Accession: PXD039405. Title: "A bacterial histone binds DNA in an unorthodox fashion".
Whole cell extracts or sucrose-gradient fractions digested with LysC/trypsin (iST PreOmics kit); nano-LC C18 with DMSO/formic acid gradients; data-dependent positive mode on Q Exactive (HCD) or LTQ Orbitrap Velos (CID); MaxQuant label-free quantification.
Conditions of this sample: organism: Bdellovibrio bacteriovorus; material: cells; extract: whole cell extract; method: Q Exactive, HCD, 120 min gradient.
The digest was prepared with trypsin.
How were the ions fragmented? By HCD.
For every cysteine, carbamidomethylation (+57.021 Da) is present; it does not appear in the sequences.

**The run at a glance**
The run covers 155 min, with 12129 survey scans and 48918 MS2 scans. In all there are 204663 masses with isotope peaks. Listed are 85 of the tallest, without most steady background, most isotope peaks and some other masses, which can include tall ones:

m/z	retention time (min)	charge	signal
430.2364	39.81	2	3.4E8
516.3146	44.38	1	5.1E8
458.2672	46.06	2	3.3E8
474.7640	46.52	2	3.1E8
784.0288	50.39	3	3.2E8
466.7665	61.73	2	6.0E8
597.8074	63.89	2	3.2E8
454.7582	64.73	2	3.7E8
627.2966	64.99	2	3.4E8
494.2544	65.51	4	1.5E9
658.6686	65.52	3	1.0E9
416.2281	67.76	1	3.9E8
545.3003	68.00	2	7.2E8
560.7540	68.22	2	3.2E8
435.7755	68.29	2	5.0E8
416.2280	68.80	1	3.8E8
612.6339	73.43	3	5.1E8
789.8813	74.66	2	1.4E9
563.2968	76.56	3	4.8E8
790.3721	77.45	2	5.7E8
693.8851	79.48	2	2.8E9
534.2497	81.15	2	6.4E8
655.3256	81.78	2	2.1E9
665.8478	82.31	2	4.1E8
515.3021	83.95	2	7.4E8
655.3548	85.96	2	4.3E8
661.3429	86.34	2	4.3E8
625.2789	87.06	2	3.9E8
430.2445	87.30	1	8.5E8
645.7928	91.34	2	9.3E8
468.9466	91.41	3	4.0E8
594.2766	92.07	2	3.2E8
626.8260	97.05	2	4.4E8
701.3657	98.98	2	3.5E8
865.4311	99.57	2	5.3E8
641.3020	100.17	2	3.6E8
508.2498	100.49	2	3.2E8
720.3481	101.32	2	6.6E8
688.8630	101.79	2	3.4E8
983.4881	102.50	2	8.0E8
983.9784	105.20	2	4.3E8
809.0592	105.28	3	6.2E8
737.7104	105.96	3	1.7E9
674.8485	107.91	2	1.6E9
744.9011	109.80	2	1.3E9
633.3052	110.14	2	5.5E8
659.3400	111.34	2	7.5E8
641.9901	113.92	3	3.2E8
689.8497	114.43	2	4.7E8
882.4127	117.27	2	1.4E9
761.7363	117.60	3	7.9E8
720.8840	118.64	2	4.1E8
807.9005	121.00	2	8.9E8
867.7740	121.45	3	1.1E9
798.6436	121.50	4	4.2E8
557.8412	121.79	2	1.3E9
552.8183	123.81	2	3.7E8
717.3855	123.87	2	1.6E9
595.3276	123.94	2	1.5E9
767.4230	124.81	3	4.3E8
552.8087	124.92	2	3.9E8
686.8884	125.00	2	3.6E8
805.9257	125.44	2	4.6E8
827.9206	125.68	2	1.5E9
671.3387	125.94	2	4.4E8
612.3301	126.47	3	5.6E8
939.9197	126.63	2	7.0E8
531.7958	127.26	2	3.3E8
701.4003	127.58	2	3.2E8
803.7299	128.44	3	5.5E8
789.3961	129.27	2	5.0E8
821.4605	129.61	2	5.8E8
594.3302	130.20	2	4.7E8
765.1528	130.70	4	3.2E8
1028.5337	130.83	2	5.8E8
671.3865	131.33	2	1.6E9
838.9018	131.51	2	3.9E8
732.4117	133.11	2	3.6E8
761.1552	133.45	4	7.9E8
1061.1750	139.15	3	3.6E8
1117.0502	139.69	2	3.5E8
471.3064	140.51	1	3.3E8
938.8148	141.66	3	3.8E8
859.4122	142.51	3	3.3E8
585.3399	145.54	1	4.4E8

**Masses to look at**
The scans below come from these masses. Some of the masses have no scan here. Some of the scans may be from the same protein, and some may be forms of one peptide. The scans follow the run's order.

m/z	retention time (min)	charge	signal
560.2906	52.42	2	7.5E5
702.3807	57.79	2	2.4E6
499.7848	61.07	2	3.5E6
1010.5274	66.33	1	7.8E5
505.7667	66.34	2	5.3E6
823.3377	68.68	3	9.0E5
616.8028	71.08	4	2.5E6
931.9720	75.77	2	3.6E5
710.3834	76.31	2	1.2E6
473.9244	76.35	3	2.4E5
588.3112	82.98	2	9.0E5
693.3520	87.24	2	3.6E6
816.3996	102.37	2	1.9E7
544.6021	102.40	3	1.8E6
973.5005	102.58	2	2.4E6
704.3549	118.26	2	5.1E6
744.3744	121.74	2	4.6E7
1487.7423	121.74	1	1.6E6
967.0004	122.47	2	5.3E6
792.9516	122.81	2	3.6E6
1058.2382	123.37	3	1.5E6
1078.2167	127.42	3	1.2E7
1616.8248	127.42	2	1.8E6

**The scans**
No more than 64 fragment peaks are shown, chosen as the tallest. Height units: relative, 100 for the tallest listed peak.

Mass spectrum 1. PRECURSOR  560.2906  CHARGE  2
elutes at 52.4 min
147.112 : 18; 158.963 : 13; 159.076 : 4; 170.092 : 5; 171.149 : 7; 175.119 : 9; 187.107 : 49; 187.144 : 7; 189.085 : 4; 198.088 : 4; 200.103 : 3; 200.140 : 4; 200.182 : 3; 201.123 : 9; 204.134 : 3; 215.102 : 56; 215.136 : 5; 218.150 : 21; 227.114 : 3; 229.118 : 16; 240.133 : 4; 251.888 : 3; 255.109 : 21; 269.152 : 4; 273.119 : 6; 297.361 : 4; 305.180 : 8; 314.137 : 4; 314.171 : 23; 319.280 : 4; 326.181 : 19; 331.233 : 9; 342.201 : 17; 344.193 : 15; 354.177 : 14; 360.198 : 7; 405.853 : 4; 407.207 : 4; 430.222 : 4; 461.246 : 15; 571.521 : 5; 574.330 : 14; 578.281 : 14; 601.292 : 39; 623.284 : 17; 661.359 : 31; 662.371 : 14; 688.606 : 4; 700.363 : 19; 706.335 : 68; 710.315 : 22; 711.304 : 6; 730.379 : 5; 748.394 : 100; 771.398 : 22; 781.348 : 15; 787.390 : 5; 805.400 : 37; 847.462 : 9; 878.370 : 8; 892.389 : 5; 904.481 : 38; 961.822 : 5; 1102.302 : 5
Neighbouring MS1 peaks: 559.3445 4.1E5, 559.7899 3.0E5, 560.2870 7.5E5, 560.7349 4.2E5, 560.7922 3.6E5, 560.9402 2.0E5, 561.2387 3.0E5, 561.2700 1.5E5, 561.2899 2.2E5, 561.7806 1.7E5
Marked peaks:
| m/z | ion |
|---|---|
| 175.119 | y1 |
| 360.198 | y3 |
| 461.246 | y4 |
| 574.330 | y5 |
| 661.359 | y6 |
| 748.394 | y7 |
| 847.462 | y8 |
| 904.481 | y9 |
| 273.119 | b4 |
| 730.379 | y7-H2O |
| 198.088 | b3-H2O |
| 255.109 | b4-H2O |
| 354.177 | b5-H2O |
ID: GGTGVSSLTANR [99%]

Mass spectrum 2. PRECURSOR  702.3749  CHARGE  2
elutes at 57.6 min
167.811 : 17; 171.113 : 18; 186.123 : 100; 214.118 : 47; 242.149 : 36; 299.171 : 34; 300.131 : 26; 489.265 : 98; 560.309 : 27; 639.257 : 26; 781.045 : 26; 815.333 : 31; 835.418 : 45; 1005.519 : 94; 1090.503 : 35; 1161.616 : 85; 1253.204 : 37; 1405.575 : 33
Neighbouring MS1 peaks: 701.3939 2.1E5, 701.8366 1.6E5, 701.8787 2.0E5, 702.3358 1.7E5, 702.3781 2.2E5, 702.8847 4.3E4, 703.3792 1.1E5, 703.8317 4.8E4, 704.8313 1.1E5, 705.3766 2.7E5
Marked peaks:
| m/z | ion |
|---|---|
| 489.265 | y5 |
| 560.309 | y6 |
| 835.418 | y9 |
| 1005.519 | y11 |
| 1161.616 | y13 |
| 242.149 | b2 |
| 299.171 | b3 |
| 186.123 | y2-H2O |
| 171.113 | int. VA |
ID: IQGVAVSSTAPTSGK selected as M+1 [90%]

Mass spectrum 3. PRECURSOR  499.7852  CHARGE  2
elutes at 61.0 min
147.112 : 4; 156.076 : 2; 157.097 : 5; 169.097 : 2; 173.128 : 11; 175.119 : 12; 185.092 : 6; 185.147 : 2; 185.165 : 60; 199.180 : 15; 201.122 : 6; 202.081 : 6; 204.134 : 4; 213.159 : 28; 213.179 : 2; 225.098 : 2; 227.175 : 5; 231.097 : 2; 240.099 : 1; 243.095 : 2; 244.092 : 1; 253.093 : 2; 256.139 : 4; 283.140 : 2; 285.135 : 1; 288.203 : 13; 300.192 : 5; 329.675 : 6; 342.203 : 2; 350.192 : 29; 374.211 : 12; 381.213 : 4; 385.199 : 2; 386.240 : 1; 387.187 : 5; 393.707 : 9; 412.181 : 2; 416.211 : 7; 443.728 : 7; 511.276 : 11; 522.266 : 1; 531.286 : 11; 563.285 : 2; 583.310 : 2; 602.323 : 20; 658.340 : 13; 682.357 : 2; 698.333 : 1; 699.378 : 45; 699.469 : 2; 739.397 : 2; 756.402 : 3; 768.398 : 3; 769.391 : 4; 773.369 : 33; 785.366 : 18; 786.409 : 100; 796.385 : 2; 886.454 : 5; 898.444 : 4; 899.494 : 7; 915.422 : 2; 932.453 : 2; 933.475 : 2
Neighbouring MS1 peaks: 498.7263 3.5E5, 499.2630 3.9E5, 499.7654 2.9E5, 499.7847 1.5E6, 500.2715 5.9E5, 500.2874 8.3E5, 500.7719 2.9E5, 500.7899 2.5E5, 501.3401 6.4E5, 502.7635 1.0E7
Marked peaks:
| m/z | ion |
|---|---|
| 175.119 | y1 |
| 288.203 | y2 |
| 531.286 | y4 |
| 602.323 | y5 |
| 699.378 | y6 |
| 350.192 | y6++ |
| 786.409 | y7 |
| 393.707 | y7++ |
| 899.494 | y8 |
| 213.159 | b2 |
| 300.192 | b3 |
| 682.357 | y6-NH3 |
| 768.398 | y7-H2O |
| 385.199 | y7-NH3++ |
| 185.165 | a2 |
| 157.097 | int. SP-CO |
| 169.097 | int. PA |
| 173.128 | int. IS-CO |
| 185.092 | int. SP |
| 201.122 | int. IS |
| 244.092 | int. NE |
| 283.140 | int. PAN |
| 412.181 | int. PANE |
ID: VISPANEIR [99%]

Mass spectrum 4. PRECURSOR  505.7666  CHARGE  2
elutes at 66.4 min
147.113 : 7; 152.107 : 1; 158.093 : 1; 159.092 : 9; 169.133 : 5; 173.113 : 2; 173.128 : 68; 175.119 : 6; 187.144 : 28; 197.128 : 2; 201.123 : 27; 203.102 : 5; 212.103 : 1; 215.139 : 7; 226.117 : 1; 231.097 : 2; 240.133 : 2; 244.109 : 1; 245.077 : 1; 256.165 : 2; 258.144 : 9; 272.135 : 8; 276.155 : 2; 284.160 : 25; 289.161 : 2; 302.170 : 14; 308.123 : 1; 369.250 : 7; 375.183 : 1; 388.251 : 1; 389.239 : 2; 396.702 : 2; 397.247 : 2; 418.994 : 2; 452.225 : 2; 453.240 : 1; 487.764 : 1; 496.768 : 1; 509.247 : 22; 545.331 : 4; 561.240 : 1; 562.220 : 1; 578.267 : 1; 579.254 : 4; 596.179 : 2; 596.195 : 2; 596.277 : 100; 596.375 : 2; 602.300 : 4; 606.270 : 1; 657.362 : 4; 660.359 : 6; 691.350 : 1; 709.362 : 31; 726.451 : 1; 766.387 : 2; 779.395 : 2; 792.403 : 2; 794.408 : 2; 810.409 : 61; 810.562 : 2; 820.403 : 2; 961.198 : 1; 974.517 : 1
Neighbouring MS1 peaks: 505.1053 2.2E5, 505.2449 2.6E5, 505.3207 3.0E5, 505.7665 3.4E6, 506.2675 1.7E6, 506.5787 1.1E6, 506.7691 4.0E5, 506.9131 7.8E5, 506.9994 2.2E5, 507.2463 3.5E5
Marked peaks:
| m/z | ion |
|---|---|
| 175.119 | y1 |
| 289.161 | y2 |
| 452.225 | y3 |
| 509.247 | y4 |
| 596.277 | y5 |
| 709.362 | y6 |
| 810.409 | y7 |
| 201.123 | b2 |
| 302.170 | b3 |
| 158.093 | y1-NH3 |
| 272.135 | y2-NH3 |
| 578.267 | y5-H2O |
| 579.254 | y5-NH3 |
| 691.350 | y6-H2O |
| 792.403 | y7-H2O |
| 396.702 | y7-H2O++ |
| 284.160 | b3-H2O |
| 397.247 | b4-H2O |
| 173.128 | a2 |
| 187.144 | int. LT-CO |
| 197.128 | int. LT-H2O |
| 215.139 | int. LT |
| 240.133 | int. ISG-H2O |
| 258.144 | int. ISG |
| 308.123 | int. SGY |
ID: SLTISGYNR [99%]

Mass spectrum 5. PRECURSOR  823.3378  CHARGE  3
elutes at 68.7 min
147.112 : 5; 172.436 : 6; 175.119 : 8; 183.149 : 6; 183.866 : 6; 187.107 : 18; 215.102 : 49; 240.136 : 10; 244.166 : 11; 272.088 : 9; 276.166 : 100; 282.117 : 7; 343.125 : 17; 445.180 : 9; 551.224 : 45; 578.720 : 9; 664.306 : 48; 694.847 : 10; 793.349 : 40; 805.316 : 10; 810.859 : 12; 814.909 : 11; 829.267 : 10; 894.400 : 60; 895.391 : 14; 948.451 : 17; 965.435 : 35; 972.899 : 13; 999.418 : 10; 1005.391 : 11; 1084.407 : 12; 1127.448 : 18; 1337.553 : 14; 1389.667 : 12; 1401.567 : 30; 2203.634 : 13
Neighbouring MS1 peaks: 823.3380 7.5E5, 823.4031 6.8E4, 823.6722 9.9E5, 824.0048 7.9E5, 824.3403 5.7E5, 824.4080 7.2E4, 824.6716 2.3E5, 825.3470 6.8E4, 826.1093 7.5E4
Marked peaks:
| m/z | ion |
|---|---|
| 175.119 | y1 |
| 276.166 | y2 |
| 551.224 | y4 |
| 664.306 | y5 |
| 793.349 | y6 |
| 894.400 | y7 |
| 965.435 | y8 |
| 1401.567 | y12 |
| 1127.448 | y20++ |
| 215.102 | b2 |
| 187.107 | a2 |
| 282.117 | int. GSH |
| 445.180 | int. YGSH |
ID: VDSSAYGSHYSSDM[Oxidation]ATEICDTR [90%]

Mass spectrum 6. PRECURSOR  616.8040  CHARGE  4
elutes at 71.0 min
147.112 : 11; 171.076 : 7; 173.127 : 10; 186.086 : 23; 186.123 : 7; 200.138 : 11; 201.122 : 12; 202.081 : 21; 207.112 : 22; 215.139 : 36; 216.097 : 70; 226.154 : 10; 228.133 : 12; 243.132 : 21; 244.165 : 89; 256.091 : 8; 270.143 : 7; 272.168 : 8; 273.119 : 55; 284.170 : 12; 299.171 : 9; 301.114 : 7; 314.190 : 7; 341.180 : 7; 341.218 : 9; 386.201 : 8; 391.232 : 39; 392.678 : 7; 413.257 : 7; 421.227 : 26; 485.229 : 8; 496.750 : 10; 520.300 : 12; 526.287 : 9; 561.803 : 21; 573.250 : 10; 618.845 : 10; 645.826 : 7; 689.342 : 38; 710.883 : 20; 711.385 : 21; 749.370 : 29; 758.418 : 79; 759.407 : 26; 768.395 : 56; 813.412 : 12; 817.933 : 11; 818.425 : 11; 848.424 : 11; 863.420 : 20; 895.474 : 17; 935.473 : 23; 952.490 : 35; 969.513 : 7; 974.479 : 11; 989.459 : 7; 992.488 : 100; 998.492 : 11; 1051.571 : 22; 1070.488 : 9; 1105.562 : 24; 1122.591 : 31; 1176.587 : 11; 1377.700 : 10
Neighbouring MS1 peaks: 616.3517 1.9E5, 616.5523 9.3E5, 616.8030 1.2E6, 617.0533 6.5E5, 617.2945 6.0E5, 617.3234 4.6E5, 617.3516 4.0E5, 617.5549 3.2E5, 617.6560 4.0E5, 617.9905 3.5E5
Marked peaks:
| m/z | ion |
|---|---|
| 147.112 | y1 |
| 284.170 | y2 |
| 421.227 | y3 |
| 520.300 | y4 |
| 749.370 | y6 |
| 848.424 | y7 |
| 935.473 | y8 |
| 992.488 | y9 |
| 496.750 | y9++ |
| 1105.562 | y10 |
| 645.826 | y12++ |
| 1377.700 | y13 |
| 689.342 | y13++ |
| 974.479 | y19++ |
| 243.132 | b2 |
| 573.250 | b6 |
| 215.139 | a2 |
| 216.097 | int. SAG |
| 273.119 | int. TGN |
| 299.171 | int. NAI |
| 386.201 | int. TGNI |
ID: IEDSAGQTGNISNAIGSVNDVHHK selected as M+1 [98%]

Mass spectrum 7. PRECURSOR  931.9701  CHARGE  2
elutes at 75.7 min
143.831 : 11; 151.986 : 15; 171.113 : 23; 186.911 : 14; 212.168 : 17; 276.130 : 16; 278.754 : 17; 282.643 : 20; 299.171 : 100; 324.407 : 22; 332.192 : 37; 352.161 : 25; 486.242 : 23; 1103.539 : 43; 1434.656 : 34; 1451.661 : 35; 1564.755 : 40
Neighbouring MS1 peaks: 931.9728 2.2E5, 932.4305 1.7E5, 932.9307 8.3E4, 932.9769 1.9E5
Marked peaks:
| m/z | ion |
|---|---|
| 332.192 | y3 |
| 1564.755 | y15 |
| 171.113 | b2 |
| 299.171 | b3 |
| 1434.656 | y14-NH3 |
ID: GIQINNTNNTGGAYINAK [60%]

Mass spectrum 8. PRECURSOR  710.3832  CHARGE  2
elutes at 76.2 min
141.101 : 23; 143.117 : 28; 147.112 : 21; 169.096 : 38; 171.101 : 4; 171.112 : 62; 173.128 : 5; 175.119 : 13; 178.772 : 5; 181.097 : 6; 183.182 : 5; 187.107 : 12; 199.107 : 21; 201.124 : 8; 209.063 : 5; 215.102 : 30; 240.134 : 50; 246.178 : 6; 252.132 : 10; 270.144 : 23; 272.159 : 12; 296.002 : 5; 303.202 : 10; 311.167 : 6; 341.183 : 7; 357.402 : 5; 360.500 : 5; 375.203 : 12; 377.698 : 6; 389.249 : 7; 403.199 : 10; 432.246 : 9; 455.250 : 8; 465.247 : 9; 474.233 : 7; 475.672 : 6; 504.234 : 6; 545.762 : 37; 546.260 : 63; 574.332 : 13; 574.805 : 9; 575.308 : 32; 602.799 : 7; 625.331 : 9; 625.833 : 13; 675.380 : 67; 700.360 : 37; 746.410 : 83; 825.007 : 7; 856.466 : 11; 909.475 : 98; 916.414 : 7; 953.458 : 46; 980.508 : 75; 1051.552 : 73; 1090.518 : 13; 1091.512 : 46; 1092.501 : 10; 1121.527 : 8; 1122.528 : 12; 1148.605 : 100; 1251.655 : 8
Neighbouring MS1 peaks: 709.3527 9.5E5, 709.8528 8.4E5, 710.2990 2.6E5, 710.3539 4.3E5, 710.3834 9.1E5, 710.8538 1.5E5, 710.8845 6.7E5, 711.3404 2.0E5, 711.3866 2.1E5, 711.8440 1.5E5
Marked peaks:
| m/z | ion |
|---|---|
| 175.119 | y1 |
| 389.249 | y3 |
| 574.332 | y5 |
| 675.380 | y6 |
| 746.410 | y7 |
| 909.475 | y8 |
| 455.250 | y8++ |
| 980.508 | y9 |
| 1051.552 | y10 |
| 1148.605 | y11 |
| 574.805 | y11++ |
| 625.331 | y12++ |
| 171.112 | b2 |
| 272.159 | b3 |
| 143.117 | a2 |
| 141.101 | int. PA-CO |
| 169.096 | int. PA |
| 173.128 | int. VT-CO |
| 181.097 | int. TP-H2O |
| 199.107 | int. TP |
| 201.124 | int. VT |
| 240.134 | int. PAA |
| 252.132 | int. TPA-H2O |
| 270.144 | int. TPA |
| 341.183 | int. TPAA |
| 403.199 | int. PAAY |
| 474.233 | int. PAAYA |
| 625.833 | y12++ M+1 |
ID: AVTPAAYATGQTLR [99%]

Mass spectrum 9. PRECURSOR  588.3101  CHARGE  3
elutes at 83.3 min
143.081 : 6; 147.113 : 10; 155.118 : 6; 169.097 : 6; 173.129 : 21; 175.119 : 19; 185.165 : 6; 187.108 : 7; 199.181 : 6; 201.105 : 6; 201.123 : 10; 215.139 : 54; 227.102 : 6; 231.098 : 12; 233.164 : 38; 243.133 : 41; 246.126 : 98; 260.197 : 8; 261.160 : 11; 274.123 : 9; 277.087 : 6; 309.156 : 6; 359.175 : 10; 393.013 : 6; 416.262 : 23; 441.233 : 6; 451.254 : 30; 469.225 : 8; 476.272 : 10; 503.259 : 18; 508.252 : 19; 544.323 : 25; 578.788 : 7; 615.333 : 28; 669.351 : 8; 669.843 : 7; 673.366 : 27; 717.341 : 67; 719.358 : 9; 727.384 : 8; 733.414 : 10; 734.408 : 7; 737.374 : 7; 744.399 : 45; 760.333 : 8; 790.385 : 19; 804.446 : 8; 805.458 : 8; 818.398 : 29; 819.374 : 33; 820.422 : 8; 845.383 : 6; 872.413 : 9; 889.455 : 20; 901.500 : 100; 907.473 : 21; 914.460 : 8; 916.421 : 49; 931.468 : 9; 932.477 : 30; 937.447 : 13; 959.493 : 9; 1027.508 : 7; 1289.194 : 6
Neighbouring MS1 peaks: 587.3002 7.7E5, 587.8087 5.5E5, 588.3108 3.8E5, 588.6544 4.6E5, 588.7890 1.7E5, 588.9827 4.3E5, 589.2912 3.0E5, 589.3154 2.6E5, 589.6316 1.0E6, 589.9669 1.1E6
Marked peaks: no ion series assigned
ID: none found

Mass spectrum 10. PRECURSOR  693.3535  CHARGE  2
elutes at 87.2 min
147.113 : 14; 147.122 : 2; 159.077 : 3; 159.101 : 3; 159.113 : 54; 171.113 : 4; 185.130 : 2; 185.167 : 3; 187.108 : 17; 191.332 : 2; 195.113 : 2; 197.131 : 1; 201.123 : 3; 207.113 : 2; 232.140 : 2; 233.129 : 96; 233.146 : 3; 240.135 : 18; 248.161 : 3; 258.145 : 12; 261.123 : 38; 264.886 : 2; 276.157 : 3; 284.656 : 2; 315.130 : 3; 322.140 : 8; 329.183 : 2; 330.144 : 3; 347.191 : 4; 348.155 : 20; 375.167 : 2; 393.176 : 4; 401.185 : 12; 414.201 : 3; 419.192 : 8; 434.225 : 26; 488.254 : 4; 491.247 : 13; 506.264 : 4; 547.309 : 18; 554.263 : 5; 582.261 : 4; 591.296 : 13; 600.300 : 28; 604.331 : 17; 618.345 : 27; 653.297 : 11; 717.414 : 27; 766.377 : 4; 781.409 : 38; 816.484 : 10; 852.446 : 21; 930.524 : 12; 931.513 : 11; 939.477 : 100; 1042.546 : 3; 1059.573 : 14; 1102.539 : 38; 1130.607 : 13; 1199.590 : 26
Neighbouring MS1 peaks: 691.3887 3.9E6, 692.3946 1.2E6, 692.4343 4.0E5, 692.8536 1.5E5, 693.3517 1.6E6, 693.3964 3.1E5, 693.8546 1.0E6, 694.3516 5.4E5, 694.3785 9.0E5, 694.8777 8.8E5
Marked peaks:
| m/z | ion |
|---|---|
| 147.113 | y1 |
| 276.157 | y2 |
| 347.191 | y3 |
| 434.225 | y4 |
| 547.309 | y5 |
| 618.345 | y6 |
| 781.409 | y7 |
| 852.446 | y8 |
| 939.477 | y9 |
| 1102.539 | y10 |
| 1199.590 | y11 |
| 600.300 | y11++ |
| 187.108 | b2 |
| 258.145 | y2-H2O |
| 329.183 | y3-H2O |
| 591.296 | y11-H2O++ |
| 159.113 | a2 |
| 159.077 | int. SA |
| 185.130 | int. AL |
| 201.123 | int. LS |
| 233.129 | int. PY-CO |
| 261.123 | int. PY |
| 322.140 | int. YSA |
| 330.144 | int. PYS-H2O |
| 348.155 | int. PYS |
| 393.176 | int. SAYA |
| 419.192 | int. PYSA |
ID: SVPYSAYALSAEK [99%]

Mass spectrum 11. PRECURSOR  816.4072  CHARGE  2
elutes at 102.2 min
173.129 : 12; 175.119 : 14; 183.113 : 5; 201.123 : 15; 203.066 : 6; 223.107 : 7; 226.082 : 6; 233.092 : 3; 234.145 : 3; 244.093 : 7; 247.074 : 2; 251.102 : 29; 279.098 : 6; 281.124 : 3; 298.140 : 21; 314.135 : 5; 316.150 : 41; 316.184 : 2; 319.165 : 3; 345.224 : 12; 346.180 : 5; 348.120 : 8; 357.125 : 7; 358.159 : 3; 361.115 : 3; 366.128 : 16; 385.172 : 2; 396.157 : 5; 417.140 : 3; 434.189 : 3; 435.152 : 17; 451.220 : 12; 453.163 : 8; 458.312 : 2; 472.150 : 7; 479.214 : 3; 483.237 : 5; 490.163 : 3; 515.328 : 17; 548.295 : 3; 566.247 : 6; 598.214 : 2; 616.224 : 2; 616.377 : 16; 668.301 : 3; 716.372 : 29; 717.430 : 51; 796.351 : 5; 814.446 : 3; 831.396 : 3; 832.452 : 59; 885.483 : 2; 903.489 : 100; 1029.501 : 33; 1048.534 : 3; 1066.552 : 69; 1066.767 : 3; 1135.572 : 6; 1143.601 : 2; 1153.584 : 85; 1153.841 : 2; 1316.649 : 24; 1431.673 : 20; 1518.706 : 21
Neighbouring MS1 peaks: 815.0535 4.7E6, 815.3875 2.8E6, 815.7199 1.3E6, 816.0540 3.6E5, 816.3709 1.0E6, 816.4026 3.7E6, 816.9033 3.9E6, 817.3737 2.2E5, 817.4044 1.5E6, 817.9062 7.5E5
Marked peaks:
| m/z | ion |
|---|---|
| 175.119 | y1 |
| 345.224 | y3 |
| 458.312 | y4 |
| 515.328 | y5 |
| 616.377 | y6 |
| 717.430 | y7 |
| 832.452 | y8 |
| 903.489 | y9 |
| 1066.552 | y10 |
| 1153.584 | y11 |
| 1316.649 | y12 |
| 1431.673 | y13 |
| 1518.706 | y14 |
| 201.123 | b2 |
| 316.150 | b3 |
| 479.214 | b4 |
| 566.247 | b5 |
| 814.446 | y8-H2O |
| 885.483 | y9-H2O |
| 1048.534 | y10-H2O |
| 1135.572 | y11-H2O |
| 183.113 | b2-H2O |
| 298.140 | b3-H2O |
| 173.129 | a2 |
| 451.220 | a4 |
| 203.066 | int. SD |
| 223.107 | int. YS-CO |
| 233.092 | int. YS-H2O |
| 251.102 | int. YS |
| 279.098 | int. DY |
| 348.120 | int. SDY-H2O |
| 366.128 | int. SDY |
| 453.163 | int. SDYS |
ID: ISDYSYADTTGLGIR [90%]

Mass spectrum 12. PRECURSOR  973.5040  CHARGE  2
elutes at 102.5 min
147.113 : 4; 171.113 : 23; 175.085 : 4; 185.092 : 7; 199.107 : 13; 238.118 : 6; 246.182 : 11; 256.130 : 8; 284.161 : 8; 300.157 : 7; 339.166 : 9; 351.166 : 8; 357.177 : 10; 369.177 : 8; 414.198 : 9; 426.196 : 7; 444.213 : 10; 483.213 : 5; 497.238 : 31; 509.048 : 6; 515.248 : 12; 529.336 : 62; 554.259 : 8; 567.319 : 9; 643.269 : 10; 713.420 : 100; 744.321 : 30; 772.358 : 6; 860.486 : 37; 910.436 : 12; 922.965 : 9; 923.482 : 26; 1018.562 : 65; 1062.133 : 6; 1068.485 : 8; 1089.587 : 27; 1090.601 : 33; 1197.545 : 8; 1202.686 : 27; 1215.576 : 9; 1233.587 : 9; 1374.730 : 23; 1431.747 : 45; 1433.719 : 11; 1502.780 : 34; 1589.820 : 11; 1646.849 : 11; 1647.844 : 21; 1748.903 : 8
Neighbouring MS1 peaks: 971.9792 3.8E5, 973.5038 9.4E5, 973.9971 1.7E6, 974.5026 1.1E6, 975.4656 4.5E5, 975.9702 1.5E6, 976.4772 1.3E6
Marked peaks:
| m/z | ion |
|---|---|
| 147.113 | y1 |
| 246.182 | y2 |
| 529.336 | y5 |
| 713.420 | y7 |
| 860.486 | y8 |
| 1018.562 | y10 |
| 1089.587 | y11 |
| 1202.686 | y12 |
| 1374.730 | y14 |
| 1431.747 | y15 |
| 1502.780 | y16 |
| 1589.820 | y17 |
| 1646.849 | y18 |
| 922.965 | y20++ |
| 199.107 | b2 |
| 300.157 | b3 |
| 357.177 | b4 |
| 444.213 | b5 |
| 515.248 | b6 |
| 744.321 | b9 |
| 1233.587 | b14 |
| 339.166 | b4-H2O |
| 426.196 | b5-H2O |
| 497.238 | b6-H2O |
| 554.259 | b7-H2O |
| 910.436 | b11-H2O |
| 1068.485 | b13-H2O |
| 1215.576 | b14-H2O |
| 171.113 | a2 |
| 185.092 | int. PS |
| 238.118 | int. PTG-H2O |
| 256.130 | int. PTG |
| 284.161 | int. PSV |
| 369.177 | int. PSPS |
| 414.198 | int. PTGSA |
| 567.319 | int. PSPSVV |
| 1647.844 | y18 M+1 |
ID: TPTGSAGGDLAGTFPSPSVVK [90%]

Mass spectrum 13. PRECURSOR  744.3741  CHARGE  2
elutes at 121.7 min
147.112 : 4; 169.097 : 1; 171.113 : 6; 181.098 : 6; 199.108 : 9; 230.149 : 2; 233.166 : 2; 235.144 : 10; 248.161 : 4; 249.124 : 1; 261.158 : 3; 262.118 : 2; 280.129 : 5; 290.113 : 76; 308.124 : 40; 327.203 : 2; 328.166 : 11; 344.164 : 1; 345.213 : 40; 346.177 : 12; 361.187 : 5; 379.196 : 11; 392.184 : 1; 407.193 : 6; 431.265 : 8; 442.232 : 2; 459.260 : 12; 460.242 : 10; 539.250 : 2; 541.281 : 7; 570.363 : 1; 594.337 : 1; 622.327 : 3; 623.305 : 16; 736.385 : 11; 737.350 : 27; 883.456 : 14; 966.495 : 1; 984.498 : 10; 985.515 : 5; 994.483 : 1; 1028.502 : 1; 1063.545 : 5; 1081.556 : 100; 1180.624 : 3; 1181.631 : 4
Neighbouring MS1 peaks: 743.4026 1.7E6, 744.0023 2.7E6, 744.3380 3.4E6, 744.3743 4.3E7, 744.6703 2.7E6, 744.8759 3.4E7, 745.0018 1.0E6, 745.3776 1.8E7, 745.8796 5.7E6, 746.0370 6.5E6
Marked peaks:
| m/z | ion |
|---|---|
| 147.112 | y1 |
| 248.161 | y2 |
| 345.213 | y3 |
| 460.242 | y4 |
| 623.305 | y5 |
| 736.385 | y6 |
| 883.456 | y7 |
| 442.232 | y7++ |
| 984.498 | y8 |
| 1081.556 | y9 |
| 541.281 | y9++ |
| 1180.624 | y10 |
| 308.124 | b3 |
| 407.193 | b4 |
| 1028.502 | b9 |
| 230.149 | y2-H2O |
| 327.203 | y3-H2O |
| 966.495 | y8-H2O |
| 1063.545 | y9-H2O |
| 290.113 | b3-H2O |
| 280.129 | a3 |
| 379.196 | a4 |
| 171.113 | int. PT-CO |
| 181.098 | int. PT-H2O |
| 199.108 | int. PT |
| 233.166 | int. FI-CO |
| 249.124 | int. TF |
| 261.158 | int. FI |
| 328.166 | int. PTF-H2O |
| 346.177 | int. PTF |
| 392.184 | int. IYD |
| 459.260 | int. PTFI |
| 539.250 | int. FIYD |
| 622.327 | int. PTFIY |
| 737.350 | int. PTFIYD |
| 1181.631 | y10 M+1 |
ID: GSYVPTFIYDPTK [99%]

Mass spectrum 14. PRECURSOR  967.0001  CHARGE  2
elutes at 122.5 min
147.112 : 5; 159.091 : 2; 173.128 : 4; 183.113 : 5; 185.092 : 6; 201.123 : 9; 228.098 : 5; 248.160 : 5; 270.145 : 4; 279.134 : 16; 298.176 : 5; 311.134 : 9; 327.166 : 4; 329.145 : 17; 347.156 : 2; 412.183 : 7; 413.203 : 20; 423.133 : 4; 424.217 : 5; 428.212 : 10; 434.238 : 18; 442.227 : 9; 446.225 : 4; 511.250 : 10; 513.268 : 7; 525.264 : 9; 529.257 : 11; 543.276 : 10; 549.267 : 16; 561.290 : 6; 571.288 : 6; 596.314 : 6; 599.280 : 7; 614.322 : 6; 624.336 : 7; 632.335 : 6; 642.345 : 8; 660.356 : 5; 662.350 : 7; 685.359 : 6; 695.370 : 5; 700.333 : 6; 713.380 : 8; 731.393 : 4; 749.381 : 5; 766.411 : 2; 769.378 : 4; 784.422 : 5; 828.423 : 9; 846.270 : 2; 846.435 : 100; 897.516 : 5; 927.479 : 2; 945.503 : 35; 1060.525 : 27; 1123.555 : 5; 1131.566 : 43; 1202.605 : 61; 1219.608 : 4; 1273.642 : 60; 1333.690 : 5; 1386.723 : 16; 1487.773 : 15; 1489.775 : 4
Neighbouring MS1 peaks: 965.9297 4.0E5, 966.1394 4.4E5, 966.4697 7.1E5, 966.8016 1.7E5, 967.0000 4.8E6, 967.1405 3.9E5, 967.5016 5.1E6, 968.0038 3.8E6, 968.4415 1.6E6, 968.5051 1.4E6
Marked peaks:
| m/z | ion |
|---|---|
| 147.112 | y1 |
| 248.160 | y2 |
| 434.238 | y3 |
| 549.267 | y4 |
| 662.350 | y5 |
| 749.381 | y6 |
| 846.435 | y7 |
| 945.503 | y8 |
| 1060.525 | y9 |
| 1131.566 | y10 |
| 1202.605 | y11 |
| 1273.642 | y12 |
| 1386.723 | y13 |
| 1487.773 | y14 |
| 201.123 | b2 |
| 446.225 | b5 |
| 660.356 | b7 |
| 731.393 | b8 |
| 828.423 | y7-H2O |
| 685.359 | y13-NH3++ |
| 183.113 | b2-H2O |
| 270.145 | b3-H2O |
| 327.166 | b4-H2O |
| 428.212 | b5-H2O |
| 529.257 | b6-H2O |
| 642.345 | b7-H2O |
| 713.380 | b8-H2O |
| 784.422 | b9-H2O |
| 173.128 | a2 |
| 185.092 | int. PS |
| 298.176 | int. PSL |
| 329.145 | int. AAAD |
| 347.156 | int. TSGT |
| 413.203 | int. PSLD |
| 599.280 | int. PSLDW |
| 700.333 | int. PSLDWT |
| 159.091 | imm W |
ID: VTSGTTLAAADVPSLDWTK [99%]

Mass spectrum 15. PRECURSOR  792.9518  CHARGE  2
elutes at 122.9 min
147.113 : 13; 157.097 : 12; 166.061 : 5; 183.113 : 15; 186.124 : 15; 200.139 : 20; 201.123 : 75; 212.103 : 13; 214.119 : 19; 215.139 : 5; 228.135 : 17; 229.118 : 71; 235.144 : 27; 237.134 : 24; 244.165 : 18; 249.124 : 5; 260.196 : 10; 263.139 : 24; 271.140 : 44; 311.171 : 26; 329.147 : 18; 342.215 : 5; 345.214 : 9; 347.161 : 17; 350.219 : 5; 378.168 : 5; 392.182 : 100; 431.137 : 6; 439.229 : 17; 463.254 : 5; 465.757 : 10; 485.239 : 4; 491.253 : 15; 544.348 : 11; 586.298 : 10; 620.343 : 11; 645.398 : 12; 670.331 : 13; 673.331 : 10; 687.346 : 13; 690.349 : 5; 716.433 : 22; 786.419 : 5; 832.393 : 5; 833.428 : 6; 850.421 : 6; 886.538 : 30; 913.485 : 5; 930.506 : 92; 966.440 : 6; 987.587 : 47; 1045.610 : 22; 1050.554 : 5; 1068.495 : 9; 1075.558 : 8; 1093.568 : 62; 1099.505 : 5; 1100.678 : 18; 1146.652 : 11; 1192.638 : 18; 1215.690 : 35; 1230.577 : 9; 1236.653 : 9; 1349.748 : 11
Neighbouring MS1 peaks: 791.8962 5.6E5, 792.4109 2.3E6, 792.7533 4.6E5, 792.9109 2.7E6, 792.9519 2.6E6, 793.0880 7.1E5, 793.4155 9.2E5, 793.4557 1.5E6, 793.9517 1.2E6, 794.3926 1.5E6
Marked peaks:
| m/z | ion |
|---|---|
| 147.113 | y1 |
| 260.196 | y2 |
| 544.348 | y5 |
| 645.398 | y6 |
| 716.433 | y7 |
| 886.538 | y9 |
| 987.587 | y10 |
| 1100.678 | y11 |
| 1215.690 | y12 |
| 157.097 | b2 |
| 271.140 | b3 |
| 485.239 | b5 |
| 329.147 | int. NVD |
ID: GVNVDITGLATGQVLK [99%]
Another precursor seems to contribute: DIYVYPNVQFTPK, charge 2, m/z 792.41; its peaks: b2 229.118, y2 244.165, y3 345.214, b3 392.182, b4 491.253, y5 620.343, y8 930.506, y9 1093.568, y10 1192.638

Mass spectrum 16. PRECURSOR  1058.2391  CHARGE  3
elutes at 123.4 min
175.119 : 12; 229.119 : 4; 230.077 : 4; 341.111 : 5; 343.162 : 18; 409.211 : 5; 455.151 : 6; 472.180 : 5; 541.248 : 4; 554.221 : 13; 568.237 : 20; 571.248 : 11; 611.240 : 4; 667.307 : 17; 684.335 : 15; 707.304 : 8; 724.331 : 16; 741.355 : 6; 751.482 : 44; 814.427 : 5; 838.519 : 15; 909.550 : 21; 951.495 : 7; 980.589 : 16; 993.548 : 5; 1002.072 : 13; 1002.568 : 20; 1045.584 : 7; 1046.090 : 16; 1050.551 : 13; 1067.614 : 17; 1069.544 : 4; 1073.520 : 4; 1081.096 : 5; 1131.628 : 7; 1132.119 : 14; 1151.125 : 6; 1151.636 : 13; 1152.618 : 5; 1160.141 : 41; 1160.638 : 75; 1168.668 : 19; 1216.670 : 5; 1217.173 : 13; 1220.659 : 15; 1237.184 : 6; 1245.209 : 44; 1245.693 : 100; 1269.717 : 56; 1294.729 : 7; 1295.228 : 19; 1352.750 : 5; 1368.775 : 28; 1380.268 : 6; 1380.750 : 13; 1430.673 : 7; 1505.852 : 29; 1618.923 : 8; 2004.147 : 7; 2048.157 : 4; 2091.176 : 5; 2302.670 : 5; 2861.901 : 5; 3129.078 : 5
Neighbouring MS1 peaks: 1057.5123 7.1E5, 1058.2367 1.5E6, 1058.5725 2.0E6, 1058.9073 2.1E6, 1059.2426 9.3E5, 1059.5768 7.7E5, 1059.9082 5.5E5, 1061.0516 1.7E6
Marked peaks:
| m/z | ion |
|---|---|
| 175.119 | y1 |
| 751.482 | y7 |
| 838.519 | y8 |
| 909.550 | y9 |
| 980.589 | y10 |
| 1067.614 | y11 |
| 1168.668 | y12 |
| 1269.717 | y13 |
| 1368.775 | y14 |
| 1505.852 | y15 |
| 1618.923 | y16 |
| 1002.072 | y20++ |
| 1045.584 | y21++ |
| 1081.096 | y22++ |
| 1131.628 | y23++ |
| 1160.141 | y24++ |
| 1216.670 | y25++ |
| 1245.209 | y26++ |
| 1294.729 | y27++ |
| 1380.268 | y29++ |
| 229.119 | b2 |
| 343.162 | b3 |
| 684.335 | b7 |
| 741.355 | b8 |
| 1151.636 | y12-NH3 |
| 993.548 | y20-NH3++ |
| 1151.125 | y24-H2O++ |
| 568.237 | b6-NH3 |
| 667.307 | b7-NH3 |
| 724.331 | b8-NH3 |
| 230.077 | int. DN |
| 1002.568 | y20++ M+1 |
| 1046.090 | y21++ M+1 |
| 1160.638 | y24++ M+1 |
| 1217.173 | y25++ M+1 |
| 1295.228 | y27++ M+1 |
ID: IDNAGNVGIGTASPSSLLHVTTSAASPPAVLVR [99%]

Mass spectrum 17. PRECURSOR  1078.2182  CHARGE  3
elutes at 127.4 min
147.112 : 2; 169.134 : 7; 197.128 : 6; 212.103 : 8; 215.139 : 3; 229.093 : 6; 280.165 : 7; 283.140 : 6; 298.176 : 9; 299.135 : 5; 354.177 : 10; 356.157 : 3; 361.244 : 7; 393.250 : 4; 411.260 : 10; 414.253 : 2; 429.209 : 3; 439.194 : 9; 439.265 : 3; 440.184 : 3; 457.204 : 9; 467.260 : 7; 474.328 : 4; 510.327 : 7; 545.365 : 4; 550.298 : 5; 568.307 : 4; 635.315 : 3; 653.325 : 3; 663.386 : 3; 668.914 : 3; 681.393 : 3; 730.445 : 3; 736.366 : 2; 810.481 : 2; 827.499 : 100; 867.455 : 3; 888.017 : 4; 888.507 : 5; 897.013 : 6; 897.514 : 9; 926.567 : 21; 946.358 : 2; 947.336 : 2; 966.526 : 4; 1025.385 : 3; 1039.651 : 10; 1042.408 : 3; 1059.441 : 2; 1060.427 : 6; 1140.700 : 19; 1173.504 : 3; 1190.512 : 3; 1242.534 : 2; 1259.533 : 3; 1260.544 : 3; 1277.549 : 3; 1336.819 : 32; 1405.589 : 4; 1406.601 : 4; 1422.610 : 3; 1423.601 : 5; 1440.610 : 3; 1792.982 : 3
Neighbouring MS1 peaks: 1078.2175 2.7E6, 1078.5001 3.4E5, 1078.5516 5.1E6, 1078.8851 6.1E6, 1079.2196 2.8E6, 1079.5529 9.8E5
Marked peaks:
| m/z | ion |
|---|---|
| 147.112 | y1 |
| 361.244 | y3 |
| 474.328 | y4 |
| 545.365 | y5 |
| 730.445 | y7 |
| 827.499 | y8 |
| 414.253 | y8++ |
| 926.567 | y9 |
| 1039.651 | y10 |
| 1140.700 | y11 |
| 1336.819 | y13 |
| 668.914 | y13++ |
| 897.013 | y18++ |
| 229.093 | b2 |
| 1277.549 | b13 |
| 1440.610 | b14 |
| 947.336 | b10-NH3 |
| 1059.441 | b11-H2O |
| 1060.427 | b11-NH3 |
| 1173.504 | b12-NH3 |
| 1260.544 | b13-NH3 |
| 1422.610 | b14-H2O |
| 1423.601 | b14-NH3 |
| 169.134 | int. PV-CO |
| 197.128 | int. PV |
| 212.103 | int. PN |
| 215.139 | int. TL |
| 280.165 | int. TPV-H2O |
| 283.140 | int. PGQ |
| 298.176 | int. TPV |
| 299.135 | int. PNS |
| 354.177 | int. PGQA |
| 356.157 | int. PNSG |
| 411.260 | int. PVTL |
| 457.204 | int. PNSGT |
| 467.260 | int. PGQAI |
| 510.327 | int. PVTLV |
| 568.307 | int. PGQAIT |
| 897.514 | y18++ M+1 |
ID: NNSNSTDSSGILSYPNSGTPVTLVPGQAITLK [90%]

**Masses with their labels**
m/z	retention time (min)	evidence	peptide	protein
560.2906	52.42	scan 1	GGTGVSSLTANR	Cell wall surface anchor family protein (Q6MMC4)
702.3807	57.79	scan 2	IQGVAVSSTAPTSGK selected as M+1	Cell wall surface anchor family protein (Q6MMC4)
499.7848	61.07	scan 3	VISPANEIR	Cell wall surface anchor family protein (Q6MMC4)
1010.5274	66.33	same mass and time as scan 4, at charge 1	SLTISGYNR	Uncharacterized protein (Q6MKC1)
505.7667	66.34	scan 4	SLTISGYNR	Uncharacterized protein (Q6MKC1)
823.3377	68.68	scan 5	VDSSAYGSHYSSDM[Oxidation]ATEICDTR	Uncharacterized protein (Q6MKC1)
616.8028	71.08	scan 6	IEDSAGQTGNISNAIGSVNDVHHK selected as M+1	Cell wall surface anchor family protein (Q6MMC4)
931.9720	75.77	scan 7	GIQINNTNNTGGAYINAK (uncertain)	Cell wall surface anchor family protein (Q6MMC4), if the peptide is right
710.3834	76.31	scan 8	AVTPAAYATGQTLR	Cell wall surface anchor family protein (Q6MMC4)
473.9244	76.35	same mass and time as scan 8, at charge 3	AVTPAAYATGQTLR	Cell wall surface anchor family protein (Q6MMC4)
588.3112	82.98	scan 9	unknown	-
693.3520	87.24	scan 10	SVPYSAYALSAEK	Cell wall surface anchor family protein (Q6MMC4)
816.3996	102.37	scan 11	ISDYSYADTTGLGIR	Uncharacterized protein (Q6MKC1)
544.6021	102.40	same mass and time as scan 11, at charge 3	ISDYSYADTTGLGIR	Uncharacterized protein (Q6MKC1)
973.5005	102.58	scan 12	TPTGSAGGDLAGTFPSPSVVK	Cell wall surface anchor family protein (Q6MMC4)
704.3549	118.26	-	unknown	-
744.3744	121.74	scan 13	GSYVPTFIYDPTK	Uncharacterized protein (Q6MKC1)
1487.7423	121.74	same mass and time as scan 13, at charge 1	GSYVPTFIYDPTK	Uncharacterized protein (Q6MKC1)
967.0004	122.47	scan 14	VTSGTTLAAADVPSLDWTK	Cell wall surface anchor family protein (Q6MMC4)
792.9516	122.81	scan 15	GVNVDITGLATGQVLK	Cell wall surface anchor family protein (Q6MMC4)
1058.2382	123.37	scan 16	IDNAGNVGIGTASPSSLLHVTTSAASPPAVLVR	Cell wall surface anchor family protein (Q6MMC4)
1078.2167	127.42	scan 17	NNSNSTDSSGILSYPNSGTPVTLVPGQAITLK	Uncharacterized protein (Q6MKC1)
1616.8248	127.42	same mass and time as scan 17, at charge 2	NNSNSTDSSGILSYPNSGTPVTLVPGQAITLK	Uncharacterized protein (Q6MKC1)

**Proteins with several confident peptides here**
- Scans 1, 2, 3, 6, 8, 10, 12, 14, 15 and 16: 10 peptides of Cell wall surface anchor family protein (Bd1712, Q6MMC4). These scans cover residues 140-161, 250-285, 371-386, 568-586, 729-742, 775-786, 961-993 and 1034-1057 of its 1365 residues. Scan 7 may belong here too.
- Scans 4, 5, 11, 13 and 17: 5 peptides of Uncharacterized protein (Bd2483, Q6MKC1). These scans cover residues 47-78, 139-188 and 231-239 of its 248 residues.